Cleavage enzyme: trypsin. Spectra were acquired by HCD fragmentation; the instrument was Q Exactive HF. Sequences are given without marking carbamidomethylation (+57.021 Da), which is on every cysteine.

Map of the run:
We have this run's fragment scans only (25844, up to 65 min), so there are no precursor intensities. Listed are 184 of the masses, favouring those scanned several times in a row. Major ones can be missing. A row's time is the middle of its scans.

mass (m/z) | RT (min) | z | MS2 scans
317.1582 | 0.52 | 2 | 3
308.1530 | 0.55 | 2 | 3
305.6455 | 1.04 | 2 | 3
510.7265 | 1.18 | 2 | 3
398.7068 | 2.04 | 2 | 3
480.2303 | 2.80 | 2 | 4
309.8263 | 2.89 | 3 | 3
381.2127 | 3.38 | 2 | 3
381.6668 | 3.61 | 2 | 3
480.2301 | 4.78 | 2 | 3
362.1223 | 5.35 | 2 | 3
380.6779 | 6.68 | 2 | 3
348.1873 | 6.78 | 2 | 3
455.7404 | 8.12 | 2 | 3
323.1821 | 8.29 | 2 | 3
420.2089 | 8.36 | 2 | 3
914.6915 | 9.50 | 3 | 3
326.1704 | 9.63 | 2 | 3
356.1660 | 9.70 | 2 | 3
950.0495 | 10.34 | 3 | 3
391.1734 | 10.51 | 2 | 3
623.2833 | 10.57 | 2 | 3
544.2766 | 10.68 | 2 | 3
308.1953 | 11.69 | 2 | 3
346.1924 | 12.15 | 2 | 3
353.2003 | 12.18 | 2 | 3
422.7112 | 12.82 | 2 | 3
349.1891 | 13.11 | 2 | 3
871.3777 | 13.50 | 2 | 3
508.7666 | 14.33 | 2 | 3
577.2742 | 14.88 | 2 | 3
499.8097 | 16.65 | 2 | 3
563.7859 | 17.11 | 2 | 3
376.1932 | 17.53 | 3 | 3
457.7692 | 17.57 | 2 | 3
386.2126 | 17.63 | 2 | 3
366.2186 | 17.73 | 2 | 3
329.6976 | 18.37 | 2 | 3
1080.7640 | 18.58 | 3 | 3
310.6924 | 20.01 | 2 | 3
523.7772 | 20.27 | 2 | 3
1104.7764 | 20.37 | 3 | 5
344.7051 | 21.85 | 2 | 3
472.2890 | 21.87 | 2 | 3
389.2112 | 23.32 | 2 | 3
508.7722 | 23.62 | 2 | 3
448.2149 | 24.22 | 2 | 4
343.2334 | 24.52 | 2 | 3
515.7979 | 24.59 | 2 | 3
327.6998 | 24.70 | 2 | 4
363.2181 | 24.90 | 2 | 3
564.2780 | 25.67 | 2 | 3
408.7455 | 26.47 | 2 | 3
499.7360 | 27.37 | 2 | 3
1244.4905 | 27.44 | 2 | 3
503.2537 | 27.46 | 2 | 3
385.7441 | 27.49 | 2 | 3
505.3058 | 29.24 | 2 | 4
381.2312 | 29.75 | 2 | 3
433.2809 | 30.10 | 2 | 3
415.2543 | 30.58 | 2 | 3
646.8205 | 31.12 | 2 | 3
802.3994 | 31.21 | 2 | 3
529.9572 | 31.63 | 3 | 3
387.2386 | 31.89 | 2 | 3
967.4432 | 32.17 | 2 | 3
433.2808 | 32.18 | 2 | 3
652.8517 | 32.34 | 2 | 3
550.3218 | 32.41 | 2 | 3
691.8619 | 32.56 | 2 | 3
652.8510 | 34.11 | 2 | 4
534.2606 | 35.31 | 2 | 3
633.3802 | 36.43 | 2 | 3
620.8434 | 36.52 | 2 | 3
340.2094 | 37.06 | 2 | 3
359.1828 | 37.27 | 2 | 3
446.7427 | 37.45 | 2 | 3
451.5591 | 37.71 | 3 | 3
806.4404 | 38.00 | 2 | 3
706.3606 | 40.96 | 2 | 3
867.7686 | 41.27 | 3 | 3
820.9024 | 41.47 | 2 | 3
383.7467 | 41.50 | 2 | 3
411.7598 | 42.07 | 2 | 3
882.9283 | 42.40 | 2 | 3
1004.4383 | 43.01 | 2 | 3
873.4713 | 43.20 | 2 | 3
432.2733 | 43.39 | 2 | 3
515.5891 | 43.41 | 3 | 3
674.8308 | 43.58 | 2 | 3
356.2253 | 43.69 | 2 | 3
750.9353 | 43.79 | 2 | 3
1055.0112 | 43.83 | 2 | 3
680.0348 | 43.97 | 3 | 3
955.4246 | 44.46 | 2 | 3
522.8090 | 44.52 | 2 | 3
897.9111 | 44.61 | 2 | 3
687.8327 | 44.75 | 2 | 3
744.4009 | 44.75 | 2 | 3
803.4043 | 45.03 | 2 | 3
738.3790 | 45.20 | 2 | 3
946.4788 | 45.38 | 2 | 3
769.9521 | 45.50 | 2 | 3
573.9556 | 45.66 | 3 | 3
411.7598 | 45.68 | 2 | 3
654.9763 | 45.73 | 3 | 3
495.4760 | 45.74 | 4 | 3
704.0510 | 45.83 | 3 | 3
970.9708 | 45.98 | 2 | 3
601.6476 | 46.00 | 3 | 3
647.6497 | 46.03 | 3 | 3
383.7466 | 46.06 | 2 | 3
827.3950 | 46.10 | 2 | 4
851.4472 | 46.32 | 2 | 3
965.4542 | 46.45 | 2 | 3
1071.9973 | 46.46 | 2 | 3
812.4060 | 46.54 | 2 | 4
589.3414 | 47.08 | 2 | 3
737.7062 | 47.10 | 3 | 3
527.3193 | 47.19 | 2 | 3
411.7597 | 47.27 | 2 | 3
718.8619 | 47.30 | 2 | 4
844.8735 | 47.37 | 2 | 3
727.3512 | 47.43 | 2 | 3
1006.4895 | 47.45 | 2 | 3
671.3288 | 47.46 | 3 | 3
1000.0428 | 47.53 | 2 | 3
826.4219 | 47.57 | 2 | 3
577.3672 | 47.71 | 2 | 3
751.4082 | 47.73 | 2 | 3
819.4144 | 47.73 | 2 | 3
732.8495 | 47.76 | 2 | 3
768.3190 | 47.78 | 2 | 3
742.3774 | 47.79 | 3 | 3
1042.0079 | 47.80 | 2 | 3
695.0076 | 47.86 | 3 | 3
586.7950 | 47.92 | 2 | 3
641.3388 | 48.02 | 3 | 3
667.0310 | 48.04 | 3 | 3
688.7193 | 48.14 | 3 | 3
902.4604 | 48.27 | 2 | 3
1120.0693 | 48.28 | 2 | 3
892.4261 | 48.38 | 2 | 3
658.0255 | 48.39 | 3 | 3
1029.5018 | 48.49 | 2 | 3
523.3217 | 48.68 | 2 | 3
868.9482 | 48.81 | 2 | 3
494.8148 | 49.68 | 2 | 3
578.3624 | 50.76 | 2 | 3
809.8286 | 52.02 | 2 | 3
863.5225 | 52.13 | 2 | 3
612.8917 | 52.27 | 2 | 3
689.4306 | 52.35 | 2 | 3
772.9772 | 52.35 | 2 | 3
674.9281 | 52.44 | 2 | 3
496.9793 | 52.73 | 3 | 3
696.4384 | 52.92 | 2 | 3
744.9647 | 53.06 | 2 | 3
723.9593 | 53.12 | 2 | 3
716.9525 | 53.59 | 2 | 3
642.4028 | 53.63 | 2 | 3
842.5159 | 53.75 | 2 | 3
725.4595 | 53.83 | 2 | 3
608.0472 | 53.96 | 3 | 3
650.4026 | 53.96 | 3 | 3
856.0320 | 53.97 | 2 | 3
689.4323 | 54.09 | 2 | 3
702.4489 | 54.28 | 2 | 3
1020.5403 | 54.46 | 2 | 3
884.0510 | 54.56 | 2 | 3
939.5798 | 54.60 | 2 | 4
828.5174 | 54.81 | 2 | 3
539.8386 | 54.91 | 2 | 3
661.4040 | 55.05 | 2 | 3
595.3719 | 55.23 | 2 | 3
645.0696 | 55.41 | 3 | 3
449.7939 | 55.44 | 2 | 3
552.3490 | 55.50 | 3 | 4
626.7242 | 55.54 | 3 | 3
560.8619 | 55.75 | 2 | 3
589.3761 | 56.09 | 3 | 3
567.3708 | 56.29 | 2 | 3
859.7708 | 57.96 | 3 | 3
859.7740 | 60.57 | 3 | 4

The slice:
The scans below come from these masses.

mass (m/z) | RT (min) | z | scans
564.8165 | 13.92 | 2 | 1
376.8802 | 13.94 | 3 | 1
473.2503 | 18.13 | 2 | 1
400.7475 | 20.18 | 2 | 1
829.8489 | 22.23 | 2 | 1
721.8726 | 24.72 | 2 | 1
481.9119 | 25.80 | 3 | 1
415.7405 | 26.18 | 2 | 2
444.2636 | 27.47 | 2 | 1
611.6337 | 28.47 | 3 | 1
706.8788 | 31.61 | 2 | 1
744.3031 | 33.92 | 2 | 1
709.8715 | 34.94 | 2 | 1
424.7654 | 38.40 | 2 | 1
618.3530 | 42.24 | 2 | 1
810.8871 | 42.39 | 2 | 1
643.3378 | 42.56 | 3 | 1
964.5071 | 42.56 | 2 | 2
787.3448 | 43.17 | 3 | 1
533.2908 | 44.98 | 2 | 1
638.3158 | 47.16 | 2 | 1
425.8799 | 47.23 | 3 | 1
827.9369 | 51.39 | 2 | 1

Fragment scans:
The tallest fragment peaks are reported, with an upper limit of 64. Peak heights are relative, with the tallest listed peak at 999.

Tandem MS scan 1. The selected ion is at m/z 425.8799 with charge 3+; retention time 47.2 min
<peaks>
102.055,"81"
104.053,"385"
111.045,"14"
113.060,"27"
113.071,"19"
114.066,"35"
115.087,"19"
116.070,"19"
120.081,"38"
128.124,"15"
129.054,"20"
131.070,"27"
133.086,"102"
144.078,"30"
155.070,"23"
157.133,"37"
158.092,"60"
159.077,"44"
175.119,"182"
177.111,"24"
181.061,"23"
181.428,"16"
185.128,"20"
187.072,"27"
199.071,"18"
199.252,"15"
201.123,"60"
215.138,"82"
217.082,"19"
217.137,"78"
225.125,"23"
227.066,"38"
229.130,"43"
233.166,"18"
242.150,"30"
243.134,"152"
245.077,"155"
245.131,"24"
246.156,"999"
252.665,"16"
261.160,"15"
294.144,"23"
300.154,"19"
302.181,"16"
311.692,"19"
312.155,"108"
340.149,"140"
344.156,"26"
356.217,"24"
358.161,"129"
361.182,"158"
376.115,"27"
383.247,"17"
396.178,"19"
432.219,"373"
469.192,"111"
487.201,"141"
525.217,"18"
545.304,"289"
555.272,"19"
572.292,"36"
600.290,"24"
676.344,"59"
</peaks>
Peptide call: EDIELMLADAR (0.99)
Fragment ions:
- 246.156: y2
- 104.053: M immonium
- 432.219: y4
- 545.304: y5
- 175.119: y1
- 361.182: y3
- 245.077: b2
- 243.134: int. IE
- 487.201: b4
- 340.149: b3-H2O
- 358.161: b3
- 469.192: b4-H2O
- 215.138: int. IE-CO
- 102.055: a1
- 217.137: int. LM-CO
- 158.092: y1-NH3
- 676.344: y6
- 159.077: int. AD-CO
- 229.130: y2-NH3
- 227.066: b2-H2O
- 157.133: int. LA-CO
- 572.292: a5
- 187.072: int. AD
- 344.156: y3-NH3
- 600.290: b5
- 356.217: int. IEL
- 245.131: int. LM
- 225.125: int. IE-H2O
- 185.128: int. LA
- 300.154: int. LAD
- 217.082: a2

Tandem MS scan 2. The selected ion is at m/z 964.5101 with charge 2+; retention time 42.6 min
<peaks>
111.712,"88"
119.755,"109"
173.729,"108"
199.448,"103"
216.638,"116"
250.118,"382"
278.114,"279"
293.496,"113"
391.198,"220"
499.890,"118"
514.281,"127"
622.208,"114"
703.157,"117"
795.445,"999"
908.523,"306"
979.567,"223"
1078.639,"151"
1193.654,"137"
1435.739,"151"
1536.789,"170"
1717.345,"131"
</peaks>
Peptide call: NYITNQDVAIPLAGPANR at M+1 (0.99)
Fragment ions:
- 795.445: y8
- 250.118: a2
- 908.523: y9
- 278.114: b2
- 979.567: y10
- 391.198: b3
- 1536.789: y15
- 1078.639: y11
- 1435.739: y14
- 1193.654: y12
- 514.281: y5

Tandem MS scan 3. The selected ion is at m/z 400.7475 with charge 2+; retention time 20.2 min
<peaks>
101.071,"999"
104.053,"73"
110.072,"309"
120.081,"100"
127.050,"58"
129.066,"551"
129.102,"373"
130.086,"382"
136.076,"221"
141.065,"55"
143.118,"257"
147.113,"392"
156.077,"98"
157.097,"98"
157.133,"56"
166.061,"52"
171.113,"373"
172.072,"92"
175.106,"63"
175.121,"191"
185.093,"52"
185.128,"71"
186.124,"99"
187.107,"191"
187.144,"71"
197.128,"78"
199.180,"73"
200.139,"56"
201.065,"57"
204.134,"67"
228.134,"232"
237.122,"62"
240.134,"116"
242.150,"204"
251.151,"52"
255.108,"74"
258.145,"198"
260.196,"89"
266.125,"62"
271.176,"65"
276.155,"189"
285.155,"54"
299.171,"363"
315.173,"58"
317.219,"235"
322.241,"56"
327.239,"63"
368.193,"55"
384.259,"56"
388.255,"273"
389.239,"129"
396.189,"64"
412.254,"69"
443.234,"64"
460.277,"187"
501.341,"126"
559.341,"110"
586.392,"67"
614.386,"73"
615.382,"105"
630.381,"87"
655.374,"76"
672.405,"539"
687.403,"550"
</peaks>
Peptide call: IGAVAIEK (0.99)
Fragment ions:
- 687.403: y7
- 147.113: y1
- 130.086: y1-NH3
- 171.113: b2
- 129.102: y1-H2O
- 299.171: int. GAVA
- 143.118: a2
- 228.134: int. GAV
- 242.150: b3
- 258.145: y2-H2O
- 276.155: y2
- 460.277: y4
- 389.239: y3
- 559.341: y5
- 630.381: y6
- 412.254: b5
- 384.259: a5

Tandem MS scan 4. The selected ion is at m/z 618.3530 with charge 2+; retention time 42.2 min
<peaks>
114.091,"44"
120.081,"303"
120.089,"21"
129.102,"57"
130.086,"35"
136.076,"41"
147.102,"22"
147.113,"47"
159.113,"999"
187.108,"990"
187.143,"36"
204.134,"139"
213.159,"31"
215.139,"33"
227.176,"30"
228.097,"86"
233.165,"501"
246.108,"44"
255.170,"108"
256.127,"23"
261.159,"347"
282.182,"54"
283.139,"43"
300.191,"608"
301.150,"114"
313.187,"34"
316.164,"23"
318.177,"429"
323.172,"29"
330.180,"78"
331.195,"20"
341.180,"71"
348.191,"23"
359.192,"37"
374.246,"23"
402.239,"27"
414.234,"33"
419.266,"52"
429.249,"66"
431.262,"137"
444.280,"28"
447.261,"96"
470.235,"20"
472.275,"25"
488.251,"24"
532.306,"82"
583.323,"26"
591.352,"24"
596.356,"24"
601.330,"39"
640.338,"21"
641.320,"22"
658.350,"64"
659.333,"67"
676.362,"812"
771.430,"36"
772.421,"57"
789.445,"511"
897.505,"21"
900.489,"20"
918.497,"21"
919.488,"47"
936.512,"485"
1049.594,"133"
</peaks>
Peptide call: SVIFLGSTINGK (0.99)
Fragment ions:
- 159.113: a2
- 187.108: b2
- 676.362: y7
- 300.191: b3
- 789.445: y8
- 233.165: int. IF-CO
- 936.512: y9
- 318.177: y3
- 261.159: int. IF
- 120.081: F immonium
- 204.134: y2
- 431.262: y4
- 1049.594: y10
- 301.150: y3-NH3
- 447.261: b4
- 228.097: int. GST-H2O
- 532.306: y5
- 659.333: y7-NH3
- 429.249: b4-H2O
- 658.350: y7-H2O
- 772.421: y8-NH3
- 129.102: y1-H2O
- 282.182: b3-H2O
- 419.266: a4
- 147.113: y1
- 919.488: y9-NH3
- 246.108: int. GST
- 601.330: y6-H2O
- 359.192: int. LGST
- 187.143: int. TI-CO
- 771.430: y8-H2O
- 130.086: y1-NH3
- 414.234: y4-NH3
- 215.139: int. TI
- 213.159: int. VI
- 374.246: int. IFL
- 918.497: y9-H2O

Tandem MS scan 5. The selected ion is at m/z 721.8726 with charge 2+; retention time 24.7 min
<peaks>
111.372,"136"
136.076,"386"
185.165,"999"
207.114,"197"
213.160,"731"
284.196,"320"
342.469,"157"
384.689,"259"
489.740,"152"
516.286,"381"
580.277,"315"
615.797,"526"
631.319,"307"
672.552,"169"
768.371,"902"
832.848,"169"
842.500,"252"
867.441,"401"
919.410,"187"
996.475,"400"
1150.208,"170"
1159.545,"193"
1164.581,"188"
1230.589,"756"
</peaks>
Peptide call: IVAYEVHDNGIGR (0.99)
Fragment ions:
- 185.165: a2
- 768.371: y7
- 1230.589: y11
- 213.160: b2
- 615.797: y11(2+)
- 867.441: y8
- 996.475: y9
- 136.076: Y immonium
- 516.286: y5
- 284.196: b3
- 580.277: y10(2+)
- 631.319: y6
- 384.689: y7(2+)
- 1159.545: y10
- 489.740: y9-H2O(2+)

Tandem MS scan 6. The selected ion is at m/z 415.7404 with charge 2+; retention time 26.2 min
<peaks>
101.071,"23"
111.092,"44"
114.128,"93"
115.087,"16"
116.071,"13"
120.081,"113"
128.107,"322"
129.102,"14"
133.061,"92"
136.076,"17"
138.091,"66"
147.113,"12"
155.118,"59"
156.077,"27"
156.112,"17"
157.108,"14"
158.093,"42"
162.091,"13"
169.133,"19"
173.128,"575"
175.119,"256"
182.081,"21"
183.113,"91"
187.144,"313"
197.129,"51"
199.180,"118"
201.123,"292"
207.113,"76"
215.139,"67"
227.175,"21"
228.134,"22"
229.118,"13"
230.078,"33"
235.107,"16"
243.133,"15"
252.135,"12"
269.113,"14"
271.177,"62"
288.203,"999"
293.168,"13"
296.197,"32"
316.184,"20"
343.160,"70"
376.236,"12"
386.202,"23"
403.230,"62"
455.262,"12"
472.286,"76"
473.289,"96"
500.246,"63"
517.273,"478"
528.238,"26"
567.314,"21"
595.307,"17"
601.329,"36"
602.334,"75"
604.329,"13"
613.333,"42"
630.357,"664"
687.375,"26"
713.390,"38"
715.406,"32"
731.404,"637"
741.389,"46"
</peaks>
Peptide call: VTINDLR (0.99)
Fragment ions:
- 288.203: y2
- 630.357: y5
- 731.404: y6
- 173.128: a2
- 517.273: y4
- 187.144: int. TI-CO
- 201.123: b2
- 175.119: y1
- 183.113: b2-H2O
- 343.160: int. IND
- 215.139: int. TI
- 500.246: y4-NH3
- 271.177: y2-NH3
- 403.230: y3
- 197.129: int. TI-H2O
- 158.093: y1-NH3
- 613.333: y5-NH3
- 713.390: y6-H2O
- 230.078: int. ND
- 296.197: b3-H2O
- 386.202: y3-NH3
- 228.134: int. IN
- 157.108: y1-H2O
- 229.118: int. DL

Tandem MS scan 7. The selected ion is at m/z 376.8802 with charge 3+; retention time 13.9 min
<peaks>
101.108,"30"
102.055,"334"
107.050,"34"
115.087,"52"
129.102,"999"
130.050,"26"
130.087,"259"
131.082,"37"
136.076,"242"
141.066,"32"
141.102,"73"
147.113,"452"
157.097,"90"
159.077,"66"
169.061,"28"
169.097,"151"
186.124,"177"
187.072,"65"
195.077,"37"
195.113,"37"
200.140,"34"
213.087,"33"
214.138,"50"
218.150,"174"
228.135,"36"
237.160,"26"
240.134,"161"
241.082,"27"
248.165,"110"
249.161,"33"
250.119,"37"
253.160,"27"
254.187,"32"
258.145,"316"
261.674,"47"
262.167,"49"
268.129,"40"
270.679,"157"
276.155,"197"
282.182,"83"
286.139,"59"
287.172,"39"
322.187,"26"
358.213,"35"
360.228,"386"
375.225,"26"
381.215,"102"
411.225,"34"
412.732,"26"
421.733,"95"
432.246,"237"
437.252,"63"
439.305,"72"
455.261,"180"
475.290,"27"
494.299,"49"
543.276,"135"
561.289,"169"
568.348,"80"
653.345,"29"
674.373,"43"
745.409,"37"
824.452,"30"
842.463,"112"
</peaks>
Peptide call: TGKPALEGVEK (0.99)
Fragment ions:
- 129.102: y1-H2O
- 147.113: y1
- 102.055: E immonium
- 258.145: y2-H2O
- 130.087: y1-NH3
- 432.246: y4
- 276.155: y2
- 455.261: b5
- 561.289: y5
- 543.276: y5-H2O
- 842.463: y8
- 421.733: y8(2+)
- 282.182: int. PAL
- 568.348: b6
- 159.077: b2
- 437.252: b5-H2O
- 286.139: int. EGV
- 674.373: y6
- 268.129: int. EGV-H2O
- 287.172: b3
- 745.409: y7
- 131.082: a2
- 228.135: b5(2+)
- 411.225: int. PALE
- 141.066: b2-H2O
- 101.108: K immonium
- 824.452: y8-H2O
- 375.225: y3
- 412.732: y8-H2O(2+)

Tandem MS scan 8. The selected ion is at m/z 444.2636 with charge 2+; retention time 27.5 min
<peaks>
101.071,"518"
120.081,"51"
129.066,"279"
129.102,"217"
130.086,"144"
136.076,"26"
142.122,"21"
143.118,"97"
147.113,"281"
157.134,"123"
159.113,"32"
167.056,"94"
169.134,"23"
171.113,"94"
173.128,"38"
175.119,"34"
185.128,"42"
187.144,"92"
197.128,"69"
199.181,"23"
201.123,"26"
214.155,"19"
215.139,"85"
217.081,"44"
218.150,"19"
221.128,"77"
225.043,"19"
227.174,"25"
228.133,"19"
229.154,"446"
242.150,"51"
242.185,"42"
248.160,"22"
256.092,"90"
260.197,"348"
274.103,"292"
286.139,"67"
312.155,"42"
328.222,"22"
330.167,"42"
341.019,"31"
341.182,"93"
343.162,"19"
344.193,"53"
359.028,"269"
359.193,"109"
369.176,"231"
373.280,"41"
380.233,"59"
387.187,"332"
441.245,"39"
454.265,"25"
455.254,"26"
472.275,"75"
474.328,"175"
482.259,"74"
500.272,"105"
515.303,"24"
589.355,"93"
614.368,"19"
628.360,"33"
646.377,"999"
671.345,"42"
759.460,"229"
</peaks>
Peptide call: GAIGDTIIK (0.99)
Fragment ions:
- 646.377: y6
- 101.071: a2
- 229.154: y4-NH3(2+)
- 260.197: y2
- 387.187: int. IGDT
- 274.103: int. GDT
- 147.113: y1
- 129.066: b2
- 759.460: y7
- 129.102: y1-H2O
- 474.328: y4
- 130.086: y1-NH3
- 157.134: int. AI-CO
- 143.118: int. IG-CO
- 171.113: int. IG
- 589.355: y5
- 187.144: int. TI-CO
- 256.092: int. GDT-H2O
- 215.139: int. TI
- 197.128: int. TI-H2O
- 286.139: int. IGD
- 380.233: y7(2+)
- 242.150: b3
- 217.081: int. DT
- 312.155: int. DTI-H2O
- 185.128: int. AI
- 242.185: y2-H2O
- 330.167: int. DTI
- 373.280: y3
- 628.360: y6-H2O
- 227.174: int. II
- 199.181: int. II-CO
- 328.222: int. TII
- 214.155: a3

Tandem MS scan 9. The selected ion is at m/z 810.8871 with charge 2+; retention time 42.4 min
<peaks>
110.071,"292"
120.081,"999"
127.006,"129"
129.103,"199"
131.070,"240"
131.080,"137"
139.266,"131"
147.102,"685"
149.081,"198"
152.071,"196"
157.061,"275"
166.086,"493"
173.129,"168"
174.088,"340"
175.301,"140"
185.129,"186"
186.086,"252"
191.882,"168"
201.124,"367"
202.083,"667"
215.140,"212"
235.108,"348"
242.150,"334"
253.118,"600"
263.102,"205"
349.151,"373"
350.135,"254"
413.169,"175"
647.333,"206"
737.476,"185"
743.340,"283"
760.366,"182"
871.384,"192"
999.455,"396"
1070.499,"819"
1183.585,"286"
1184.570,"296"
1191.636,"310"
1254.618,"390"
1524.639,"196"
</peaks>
Peptide call: LSFEEHQQALANSF (0.99)
Fragment ions:
- 120.081: F immonium
- 1070.499: b9
- 202.083: int. NS
- 253.118: y2
- 166.086: y1
- 999.455: b8
- 1254.618: b11
- 349.151: y3-H2O
- 201.124: b2
- 235.108: y2-H2O
- 174.088: int. NS-CO
- 110.071: H immonium
- 1183.585: b10
- 743.340: b6
- 350.135: y3-NH3
- 186.086: int. AN
- 871.384: b7
- 185.129: int. AL
- 173.129: a2

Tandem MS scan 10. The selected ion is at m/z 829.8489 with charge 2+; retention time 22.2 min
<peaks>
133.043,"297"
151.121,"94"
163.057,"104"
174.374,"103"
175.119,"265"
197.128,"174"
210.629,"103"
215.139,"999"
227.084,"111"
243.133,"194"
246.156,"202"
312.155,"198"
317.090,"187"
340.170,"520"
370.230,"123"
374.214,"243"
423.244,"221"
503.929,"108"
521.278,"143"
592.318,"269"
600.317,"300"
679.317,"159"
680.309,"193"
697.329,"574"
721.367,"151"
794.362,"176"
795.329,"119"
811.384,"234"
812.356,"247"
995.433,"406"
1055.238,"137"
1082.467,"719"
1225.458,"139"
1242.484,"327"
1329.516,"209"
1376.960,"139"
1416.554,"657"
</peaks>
Peptide call: EISSCSNCEAFQAR (0.99)
Fragment ions:
- 215.139: a2
- 1082.467: y9
- 1416.554: y12
- 995.433: y8
- 1242.484: y10
- 133.043: C(cam) immonium
- 592.318: y5
- 175.119: y1
- 374.214: y3
- 1329.516: y11
- 246.156: y2
- 312.155: b3-H2O
- 243.133: b2
- 721.367: y6
- 521.278: y4
- 1225.458: y10-NH3

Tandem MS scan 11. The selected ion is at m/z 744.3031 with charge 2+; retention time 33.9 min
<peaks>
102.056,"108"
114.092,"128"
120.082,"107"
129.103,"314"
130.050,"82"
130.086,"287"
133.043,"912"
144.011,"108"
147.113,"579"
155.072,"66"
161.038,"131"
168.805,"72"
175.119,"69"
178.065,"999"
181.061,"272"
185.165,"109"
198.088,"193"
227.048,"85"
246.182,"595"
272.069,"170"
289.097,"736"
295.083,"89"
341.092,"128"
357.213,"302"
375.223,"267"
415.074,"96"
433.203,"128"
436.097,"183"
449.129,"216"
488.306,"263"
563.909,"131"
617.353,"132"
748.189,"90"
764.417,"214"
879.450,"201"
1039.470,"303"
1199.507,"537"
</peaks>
Peptide call: CQCCDFEIEVK (0.99)
Fragment ions:
- 133.043: a1
- 289.097: b2
- 246.182: y2
- 147.113: y1
- 1199.507: y9
- 129.103: y1-H2O
- 1039.470: y8
- 357.213: y3-H2O
- 130.086: y1-NH3
- 375.223: y3
- 488.306: y4
- 449.129: b3
- 764.417: y6
- 879.450: y7
- 436.097: int. CCD
- 272.069: b2-NH3
- 617.353: y5
- 102.056: E immonium
- 120.082: F immonium

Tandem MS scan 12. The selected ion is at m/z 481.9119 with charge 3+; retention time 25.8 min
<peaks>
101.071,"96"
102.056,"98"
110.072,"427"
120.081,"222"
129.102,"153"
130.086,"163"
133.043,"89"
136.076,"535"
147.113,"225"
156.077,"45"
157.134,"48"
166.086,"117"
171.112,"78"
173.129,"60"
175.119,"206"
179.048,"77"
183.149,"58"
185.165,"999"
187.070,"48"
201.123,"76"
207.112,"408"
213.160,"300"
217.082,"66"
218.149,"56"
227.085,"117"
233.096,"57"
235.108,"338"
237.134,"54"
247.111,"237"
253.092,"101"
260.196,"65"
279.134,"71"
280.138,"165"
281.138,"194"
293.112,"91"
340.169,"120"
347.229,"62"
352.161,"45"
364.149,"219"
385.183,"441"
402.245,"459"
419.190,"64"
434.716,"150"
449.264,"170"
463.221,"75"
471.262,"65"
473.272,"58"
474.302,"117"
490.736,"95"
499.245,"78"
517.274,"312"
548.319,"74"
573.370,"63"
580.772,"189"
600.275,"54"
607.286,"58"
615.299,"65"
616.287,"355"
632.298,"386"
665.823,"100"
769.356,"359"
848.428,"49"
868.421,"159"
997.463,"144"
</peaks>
Against scan 5, the neutral mass is about 0.98 Da heavier. The peaks in common include scan 5's b2. Moved by the same mass, divided by the ion's charge: that scan's y5 to 517.274, y6 to 632.298, y7 to 769.356, y7(2+) to 385.183, y8 to 868.421.
Peptide call: IVAYEVHDN[+0.9840]GIGR (0.99)
Fragment ions:
- 185.165: a2
- 136.076: Y immonium
- 402.245: y4
- 385.183: y7(2+)
- 110.072: H immonium
- 207.112: int. AY-CO
- 632.298: y6
- 769.356: y7
- 616.287: y11(2+)
- 235.108: int. AY
- 517.274: y5
- 213.160: b2
- 364.149: int. AYE
- 175.119: y1
- 580.772: y10(2+)
- 868.421: y8
- 434.716: y8(2+)
- 997.463: y9
- 253.092: int. HD
- 665.823: y12(2+)
- 102.056: E immonium
- 293.112: int. YE
- 171.112: int. VA
- 499.245: y9(2+)
- 463.221: int. VAYE
- 607.286: y11-H2O(2+)
- 237.134: int. VH
- 352.161: int. VHD

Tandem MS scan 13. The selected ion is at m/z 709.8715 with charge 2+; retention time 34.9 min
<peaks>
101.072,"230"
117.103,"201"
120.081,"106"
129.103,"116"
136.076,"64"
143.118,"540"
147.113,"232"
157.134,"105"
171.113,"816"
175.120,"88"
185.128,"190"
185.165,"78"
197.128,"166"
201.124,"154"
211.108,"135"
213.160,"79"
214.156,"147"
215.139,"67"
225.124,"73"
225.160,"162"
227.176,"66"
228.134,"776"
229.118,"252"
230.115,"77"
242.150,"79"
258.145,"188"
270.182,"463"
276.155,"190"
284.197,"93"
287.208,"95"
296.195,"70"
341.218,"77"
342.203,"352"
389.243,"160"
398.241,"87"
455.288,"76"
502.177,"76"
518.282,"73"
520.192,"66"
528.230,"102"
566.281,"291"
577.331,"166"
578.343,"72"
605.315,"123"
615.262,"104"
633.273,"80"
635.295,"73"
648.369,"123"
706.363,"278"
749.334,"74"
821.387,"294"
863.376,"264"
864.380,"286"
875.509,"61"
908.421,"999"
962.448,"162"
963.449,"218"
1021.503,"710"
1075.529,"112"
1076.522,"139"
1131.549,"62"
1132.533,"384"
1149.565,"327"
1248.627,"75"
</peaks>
Peptide call: GLVQLSDTSEIEK (0.99)
Fragment ions:
- 908.421: y8
- 171.113: b2
- 228.134: int. VQ
- 1021.503: y9
- 143.118: a2
- 270.182: b3
- 1132.533: y10-NH3
- 1149.565: y10
- 821.387: y7
- 566.281: y10-H2O(2+)
- 706.363: y6
- 147.113: y1
- 101.072: Q immonium
- 276.155: y2
- 258.145: y2-H2O
- 389.243: y3
- 201.124: int. LS
- 214.156: int. QL-CO
- 605.315: y5
- 129.103: y1-H2O
- 398.241: b4
- 213.160: int. LV
- 242.150: int. QL
- 185.165: int. LV-CO
- 341.218: int. LVQ
- 1248.627: y11
- 518.282: y4
- 1131.549: y10-H2O

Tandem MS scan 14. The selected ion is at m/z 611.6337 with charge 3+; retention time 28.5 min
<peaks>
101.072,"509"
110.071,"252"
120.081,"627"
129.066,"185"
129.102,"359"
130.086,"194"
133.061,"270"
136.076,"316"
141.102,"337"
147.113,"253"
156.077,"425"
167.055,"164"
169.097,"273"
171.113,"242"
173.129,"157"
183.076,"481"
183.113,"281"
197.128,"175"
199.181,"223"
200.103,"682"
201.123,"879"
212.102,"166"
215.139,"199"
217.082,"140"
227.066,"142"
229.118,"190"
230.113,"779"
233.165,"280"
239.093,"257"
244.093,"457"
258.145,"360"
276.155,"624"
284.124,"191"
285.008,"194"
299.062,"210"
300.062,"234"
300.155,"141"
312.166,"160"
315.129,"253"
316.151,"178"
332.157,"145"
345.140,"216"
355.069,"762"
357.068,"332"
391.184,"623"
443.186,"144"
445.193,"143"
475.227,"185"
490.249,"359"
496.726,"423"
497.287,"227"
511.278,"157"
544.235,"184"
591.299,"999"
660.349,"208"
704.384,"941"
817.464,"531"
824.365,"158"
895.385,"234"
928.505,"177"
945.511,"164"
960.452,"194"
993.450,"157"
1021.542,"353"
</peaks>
Peptide call: AQDQTQDTQLITVDEK (0.99)
Fragment ions:
- 591.299: y5
- 704.384: y6
- 200.103: b2
- 276.155: y2
- 391.184: y3
- 817.464: y7
- 101.072: Q immonium
- 183.076: b2-NH3
- 258.145: y2-H2O
- 129.102: y1-H2O
- 490.249: y4
- 147.113: y1
- 315.129: b3
- 345.140: int. DQT
- 130.086: y1-NH3
- 544.235: b5
- 316.151: int. TVD
- 928.505: y8-NH3
- 945.511: y8
- 443.186: b4
- 445.193: int. TVDE

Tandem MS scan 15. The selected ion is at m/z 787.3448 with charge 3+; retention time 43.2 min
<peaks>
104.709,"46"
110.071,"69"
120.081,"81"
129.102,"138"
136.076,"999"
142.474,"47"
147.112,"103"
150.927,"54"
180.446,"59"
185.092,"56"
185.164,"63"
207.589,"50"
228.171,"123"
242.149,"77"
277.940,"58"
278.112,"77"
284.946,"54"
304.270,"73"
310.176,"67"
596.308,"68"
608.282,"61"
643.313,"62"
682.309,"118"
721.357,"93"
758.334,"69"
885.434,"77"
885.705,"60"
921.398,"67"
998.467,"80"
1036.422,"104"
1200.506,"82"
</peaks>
Peptide call: GTHPSQLYNYYDYDADFYK (0.99)
Fragment ions:
- 136.076: Y immonium
- 129.102: y1-H2O
- 1036.422: y8
- 147.112: y1
- 721.357: b7
- 120.081: F immonium
- 998.467: b9
- 242.149: int. QL
- 278.112: int. YN
- 110.071: H immonium
- 758.334: y6
- 310.176: y2
- 921.398: y7
- 643.313: y5
- 608.282: b6
- 185.092: int. PS

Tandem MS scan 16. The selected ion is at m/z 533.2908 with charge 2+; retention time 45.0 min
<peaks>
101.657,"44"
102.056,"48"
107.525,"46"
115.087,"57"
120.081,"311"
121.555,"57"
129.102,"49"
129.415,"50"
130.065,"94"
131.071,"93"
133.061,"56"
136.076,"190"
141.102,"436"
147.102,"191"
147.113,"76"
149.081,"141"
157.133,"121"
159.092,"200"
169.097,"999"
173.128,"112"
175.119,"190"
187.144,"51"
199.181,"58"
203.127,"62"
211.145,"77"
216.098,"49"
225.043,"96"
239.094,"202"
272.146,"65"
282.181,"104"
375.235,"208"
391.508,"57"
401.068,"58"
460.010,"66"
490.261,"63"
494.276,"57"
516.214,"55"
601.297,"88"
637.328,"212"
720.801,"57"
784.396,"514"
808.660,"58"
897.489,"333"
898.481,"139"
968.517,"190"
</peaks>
Peptide call: PAIFFDTVR (0.99)
Fragment ions:
- 169.097: b2
- 784.396: y6
- 141.102: a2
- 897.489: y7
- 120.081: F immonium
- 637.328: y5
- 375.235: y3
- 968.517: y8
- 175.119: y1
- 282.181: b3
- 490.261: y4

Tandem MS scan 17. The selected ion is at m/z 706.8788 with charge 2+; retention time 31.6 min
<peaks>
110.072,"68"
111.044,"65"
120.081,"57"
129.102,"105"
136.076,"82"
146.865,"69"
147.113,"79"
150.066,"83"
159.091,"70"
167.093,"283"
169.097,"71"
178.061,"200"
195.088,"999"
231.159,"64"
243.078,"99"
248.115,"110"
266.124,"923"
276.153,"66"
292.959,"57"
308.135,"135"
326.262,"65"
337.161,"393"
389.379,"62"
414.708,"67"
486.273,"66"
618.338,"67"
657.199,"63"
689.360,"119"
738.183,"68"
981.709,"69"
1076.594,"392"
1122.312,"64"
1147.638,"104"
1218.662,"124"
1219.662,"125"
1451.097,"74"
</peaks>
Peptide call: GHAAPAIYATLAEK (0.90)
Fragment ions:
- 195.088: b2
- 266.124: b3
- 337.161: b4
- 1076.594: y10
- 167.093: a2
- 1219.662: y12+i
- 1218.662: y12
- 248.115: b3-H2O
- 129.102: y1-H2O
- 1147.638: y11
- 136.076: Y immonium
- 147.113: y1
- 169.097: int. AP
- 110.072: H immonium
- 618.338: b7
- 276.153: y2

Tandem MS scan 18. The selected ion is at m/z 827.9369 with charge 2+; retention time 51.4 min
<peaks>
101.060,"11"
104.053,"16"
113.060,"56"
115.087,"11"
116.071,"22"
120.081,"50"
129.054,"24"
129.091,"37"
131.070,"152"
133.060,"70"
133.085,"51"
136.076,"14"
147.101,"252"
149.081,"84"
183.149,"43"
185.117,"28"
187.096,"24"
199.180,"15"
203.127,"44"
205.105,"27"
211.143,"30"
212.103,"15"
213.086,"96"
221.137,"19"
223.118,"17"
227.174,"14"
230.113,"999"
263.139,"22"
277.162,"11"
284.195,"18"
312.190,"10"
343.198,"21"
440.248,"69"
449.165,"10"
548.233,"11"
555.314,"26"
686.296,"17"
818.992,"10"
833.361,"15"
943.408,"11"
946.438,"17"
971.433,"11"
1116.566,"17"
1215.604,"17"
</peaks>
Peptide call: LLGIDGVDEFGVPLPN (0.90)
Fragment ions:
- 230.113: y2
- 213.086: y2-NH3
- 133.060: y1
- 440.248: y4
- 120.081: F immonium
- 183.149: int. PL-CO
- 211.143: int. PL
- 343.198: y3
- 284.195: b3
- 1116.566: b11
- 1215.604: b12
- 212.103: y2-H2O
- 199.180: a2
- 227.174: b2
- 449.165: int. DEFG

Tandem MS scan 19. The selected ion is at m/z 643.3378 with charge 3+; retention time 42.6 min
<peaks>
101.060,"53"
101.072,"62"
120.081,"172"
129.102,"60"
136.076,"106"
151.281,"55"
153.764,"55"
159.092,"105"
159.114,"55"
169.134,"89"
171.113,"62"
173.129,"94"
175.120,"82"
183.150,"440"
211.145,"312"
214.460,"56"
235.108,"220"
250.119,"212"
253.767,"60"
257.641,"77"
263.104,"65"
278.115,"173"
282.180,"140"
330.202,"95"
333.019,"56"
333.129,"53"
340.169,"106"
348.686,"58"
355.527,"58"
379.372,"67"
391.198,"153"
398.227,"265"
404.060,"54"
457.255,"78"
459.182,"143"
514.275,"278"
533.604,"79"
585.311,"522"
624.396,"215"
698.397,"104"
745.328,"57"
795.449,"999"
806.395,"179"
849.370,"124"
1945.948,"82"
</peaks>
Peptide call: NYITNQDVAIPLAGPANR at M+1 (0.98)
Fragment ions:
- 795.449: y8
- 585.311: y6
- 183.150: int. IP-CO
- 211.145: int. IP
- 514.275: y5
- 398.227: y8(2+)
- 250.119: a2
- 278.115: b2
- 391.198: b3
- 459.182: int. TNQD
- 282.180: int. AIP
- 849.370: b7
- 136.076: Y immonium
- 698.397: y7
- 175.120: y1
- 457.255: y4
- 257.641: y5(2+)
- 101.072: Q immonium
- 171.113: int. VA

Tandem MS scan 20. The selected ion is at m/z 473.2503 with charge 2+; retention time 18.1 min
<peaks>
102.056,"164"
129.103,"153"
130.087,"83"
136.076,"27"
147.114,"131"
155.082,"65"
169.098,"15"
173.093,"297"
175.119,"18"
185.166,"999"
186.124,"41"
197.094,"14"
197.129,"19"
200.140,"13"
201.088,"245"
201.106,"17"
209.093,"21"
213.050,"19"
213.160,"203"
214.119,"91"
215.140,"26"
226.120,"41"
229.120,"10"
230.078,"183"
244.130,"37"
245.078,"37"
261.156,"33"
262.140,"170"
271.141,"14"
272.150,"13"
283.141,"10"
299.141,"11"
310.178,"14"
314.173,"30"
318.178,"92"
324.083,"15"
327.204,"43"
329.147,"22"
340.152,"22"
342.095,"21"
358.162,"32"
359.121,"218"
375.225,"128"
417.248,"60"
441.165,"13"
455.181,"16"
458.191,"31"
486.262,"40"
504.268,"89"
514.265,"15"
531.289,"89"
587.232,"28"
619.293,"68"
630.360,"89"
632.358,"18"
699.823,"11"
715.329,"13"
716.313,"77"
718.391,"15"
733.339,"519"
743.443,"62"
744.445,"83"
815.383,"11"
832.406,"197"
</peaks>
Peptide call: LVNDELDK (0.99)
Fragment ions:
- 185.166: a2
- 733.339: y6
- 359.121: int. NDE
- 213.160: b2
- 832.406: y7
- 230.078: int. ND
- 262.140: y2
- 102.056: E immonium
- 129.103: y1-H2O
- 147.114: y1
- 375.225: y3
- 214.119: int. VN
- 504.268: y4
- 130.087: y1-NH3
- 716.313: y6-NH3
- 619.293: y5
- 327.204: b3
- 186.124: int. VN-CO
- 486.262: y4-H2O
- 244.130: y2-H2O
- 245.078: int. DE
- 358.162: int. DEL
- 458.191: int. VNDE
- 329.147: int. VND
- 340.152: int. DEL-H2O
- 310.178: b3-NH3
- 715.329: y6-H2O
- 815.383: y7-NH3
- 229.120: int. LD
Probable co-eluting peptide: AEIVNVGNK (2+, m/z 472.26): b2 201.088, y2 261.156, b3 314.173, y3 318.178, y4 417.248, y5 531.289, y6 630.360, y7 743.443

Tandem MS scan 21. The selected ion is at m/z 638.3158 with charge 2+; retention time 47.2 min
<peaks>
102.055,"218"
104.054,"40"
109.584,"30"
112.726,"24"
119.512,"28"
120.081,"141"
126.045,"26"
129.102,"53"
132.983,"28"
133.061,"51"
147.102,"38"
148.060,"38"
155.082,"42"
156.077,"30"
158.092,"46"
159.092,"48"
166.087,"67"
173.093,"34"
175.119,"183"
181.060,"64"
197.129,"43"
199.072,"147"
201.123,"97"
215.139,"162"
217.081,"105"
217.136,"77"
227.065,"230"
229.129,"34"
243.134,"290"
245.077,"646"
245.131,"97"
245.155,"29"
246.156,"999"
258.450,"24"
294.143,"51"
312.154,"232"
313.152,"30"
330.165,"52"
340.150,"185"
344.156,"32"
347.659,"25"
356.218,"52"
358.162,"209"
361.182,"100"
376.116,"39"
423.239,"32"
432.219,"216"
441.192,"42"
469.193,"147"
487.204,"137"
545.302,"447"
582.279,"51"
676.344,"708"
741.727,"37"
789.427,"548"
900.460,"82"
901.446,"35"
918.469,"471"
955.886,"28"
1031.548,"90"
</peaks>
The same neutral mass as scan 1, at another charge and at about the same time. Recurring here: scan 1's b3, b4, y1, y2, y3, y4, y5 and y6.
Peptide call: EDIELMLADAR (0.99)
Fragment ions:
- 246.156: y2
- 676.344: y6
- 245.077: b2
- 789.427: y7
- 918.469: y8
- 545.302: y5
- 243.134: int. IE
- 227.065: b2-H2O
- 102.055: a1
- 432.219: y4
- 358.162: b3
- 340.150: b3-H2O
- 175.119: y1
- 215.139: int. IE-CO
- 469.193: b4-H2O
- 487.204: b4
- 217.081: a2
- 361.182: y3
- 245.131: int. LM
- 1031.548: y9
- 900.460: y8-H2O
- 217.136: int. LM-CO
- 356.218: int. IEL
- 330.165: a3
- 582.279: b5-H2O
- 158.092: y1-NH3
- 104.054: M immonium
- 901.446: y8-NH3
- 229.129: y2-NH3
- 344.156: y3-NH3

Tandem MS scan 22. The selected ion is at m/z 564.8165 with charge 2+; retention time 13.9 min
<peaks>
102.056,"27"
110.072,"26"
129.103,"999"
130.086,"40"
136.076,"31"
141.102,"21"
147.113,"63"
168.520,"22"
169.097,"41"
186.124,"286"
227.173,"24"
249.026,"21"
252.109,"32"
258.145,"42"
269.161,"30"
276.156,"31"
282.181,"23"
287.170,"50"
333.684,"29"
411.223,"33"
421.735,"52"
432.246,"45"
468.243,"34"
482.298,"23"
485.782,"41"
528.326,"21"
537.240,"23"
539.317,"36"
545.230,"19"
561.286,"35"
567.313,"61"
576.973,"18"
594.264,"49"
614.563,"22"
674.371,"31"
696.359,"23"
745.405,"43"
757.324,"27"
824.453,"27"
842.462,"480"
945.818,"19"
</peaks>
The same neutral mass as scan 7, in a different charge state and at about the same time. Recurring here: that scan's y1, y2, y4, y5, y6, y7, y8 and y8(2+).
Peptide call: TGKPALEGVEK (0.99)
Fragment ions:
- 129.103: y1-H2O
- 842.462: y8
- 147.113: y1
- 567.313: int. PALEGV
- 421.735: y8(2+)
- 287.170: b3
- 432.246: y4
- 745.405: y7
- 258.145: y2-H2O
- 485.782: y9(2+)
- 130.086: y1-NH3
- 561.286: y5
- 468.243: int. PALEG
- 411.223: int. PALE
- 276.156: y2
- 674.371: y6
- 269.161: b3-H2O
- 102.056: E immonium
- 824.453: y8-H2O
- 282.181: int. PAL

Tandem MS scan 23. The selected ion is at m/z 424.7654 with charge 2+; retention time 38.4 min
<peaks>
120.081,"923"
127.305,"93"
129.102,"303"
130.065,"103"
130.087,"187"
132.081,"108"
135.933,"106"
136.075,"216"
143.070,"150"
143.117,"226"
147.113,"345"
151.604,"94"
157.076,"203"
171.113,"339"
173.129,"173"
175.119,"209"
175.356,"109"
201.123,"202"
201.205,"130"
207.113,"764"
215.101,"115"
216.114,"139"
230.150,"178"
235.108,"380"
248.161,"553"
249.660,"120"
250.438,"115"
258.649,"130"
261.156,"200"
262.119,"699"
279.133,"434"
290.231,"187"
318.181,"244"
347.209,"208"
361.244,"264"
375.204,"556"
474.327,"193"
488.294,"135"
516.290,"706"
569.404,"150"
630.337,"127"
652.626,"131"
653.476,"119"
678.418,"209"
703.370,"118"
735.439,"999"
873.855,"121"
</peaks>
Peptide call: LGGFLITK (0.99)
Fragment ions:
- 735.439: y7
- 120.081: F immonium
- 262.119: int. GGF
- 375.204: b4
- 248.161: y2
- 147.113: y1
- 171.113: b2
- 129.102: y1-H2O
- 361.244: y3
- 318.181: int. GFL
- 143.117: a2
- 678.418: y6
- 347.209: a4
- 474.327: y4
- 130.087: y1-NH3
- 230.150: y2-H2O

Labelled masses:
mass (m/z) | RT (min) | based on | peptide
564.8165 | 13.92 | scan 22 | TGKPALEGVEK
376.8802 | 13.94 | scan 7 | TGKPALEGVEK
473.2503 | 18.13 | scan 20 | LVNDELDK
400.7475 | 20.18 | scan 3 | IGAVAIEK
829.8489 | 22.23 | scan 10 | EISSCSNCEAFQAR
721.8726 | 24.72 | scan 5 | IVAYEVHDNGIGR
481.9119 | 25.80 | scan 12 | IVAYEVHDN[+0.9840]GIGR
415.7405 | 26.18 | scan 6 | VTINDLR
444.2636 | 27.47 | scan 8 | GAIGDTIIK
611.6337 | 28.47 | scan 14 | AQDQTQDTQLITVDEK
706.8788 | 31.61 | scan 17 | GHAAPAIYATLAEK
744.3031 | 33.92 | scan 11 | CQCCDFEIEVK
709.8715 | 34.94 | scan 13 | GLVQLSDTSEIEK
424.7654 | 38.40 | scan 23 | LGGFLITK
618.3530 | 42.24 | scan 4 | SVIFLGSTINGK
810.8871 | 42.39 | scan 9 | LSFEEHQQALANSF
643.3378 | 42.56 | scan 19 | NYITNQDVAIPLAGPANR at M+1
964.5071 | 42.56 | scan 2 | NYITNQDVAIPLAGPANR at M+1
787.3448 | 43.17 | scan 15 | GTHPSQLYNYYDYDADFYK
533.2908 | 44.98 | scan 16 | PAIFFDTVR
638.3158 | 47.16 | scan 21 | EDIELMLADAR
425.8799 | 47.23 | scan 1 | EDIELMLADAR
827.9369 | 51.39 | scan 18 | LLGIDGVDEFGVPLPN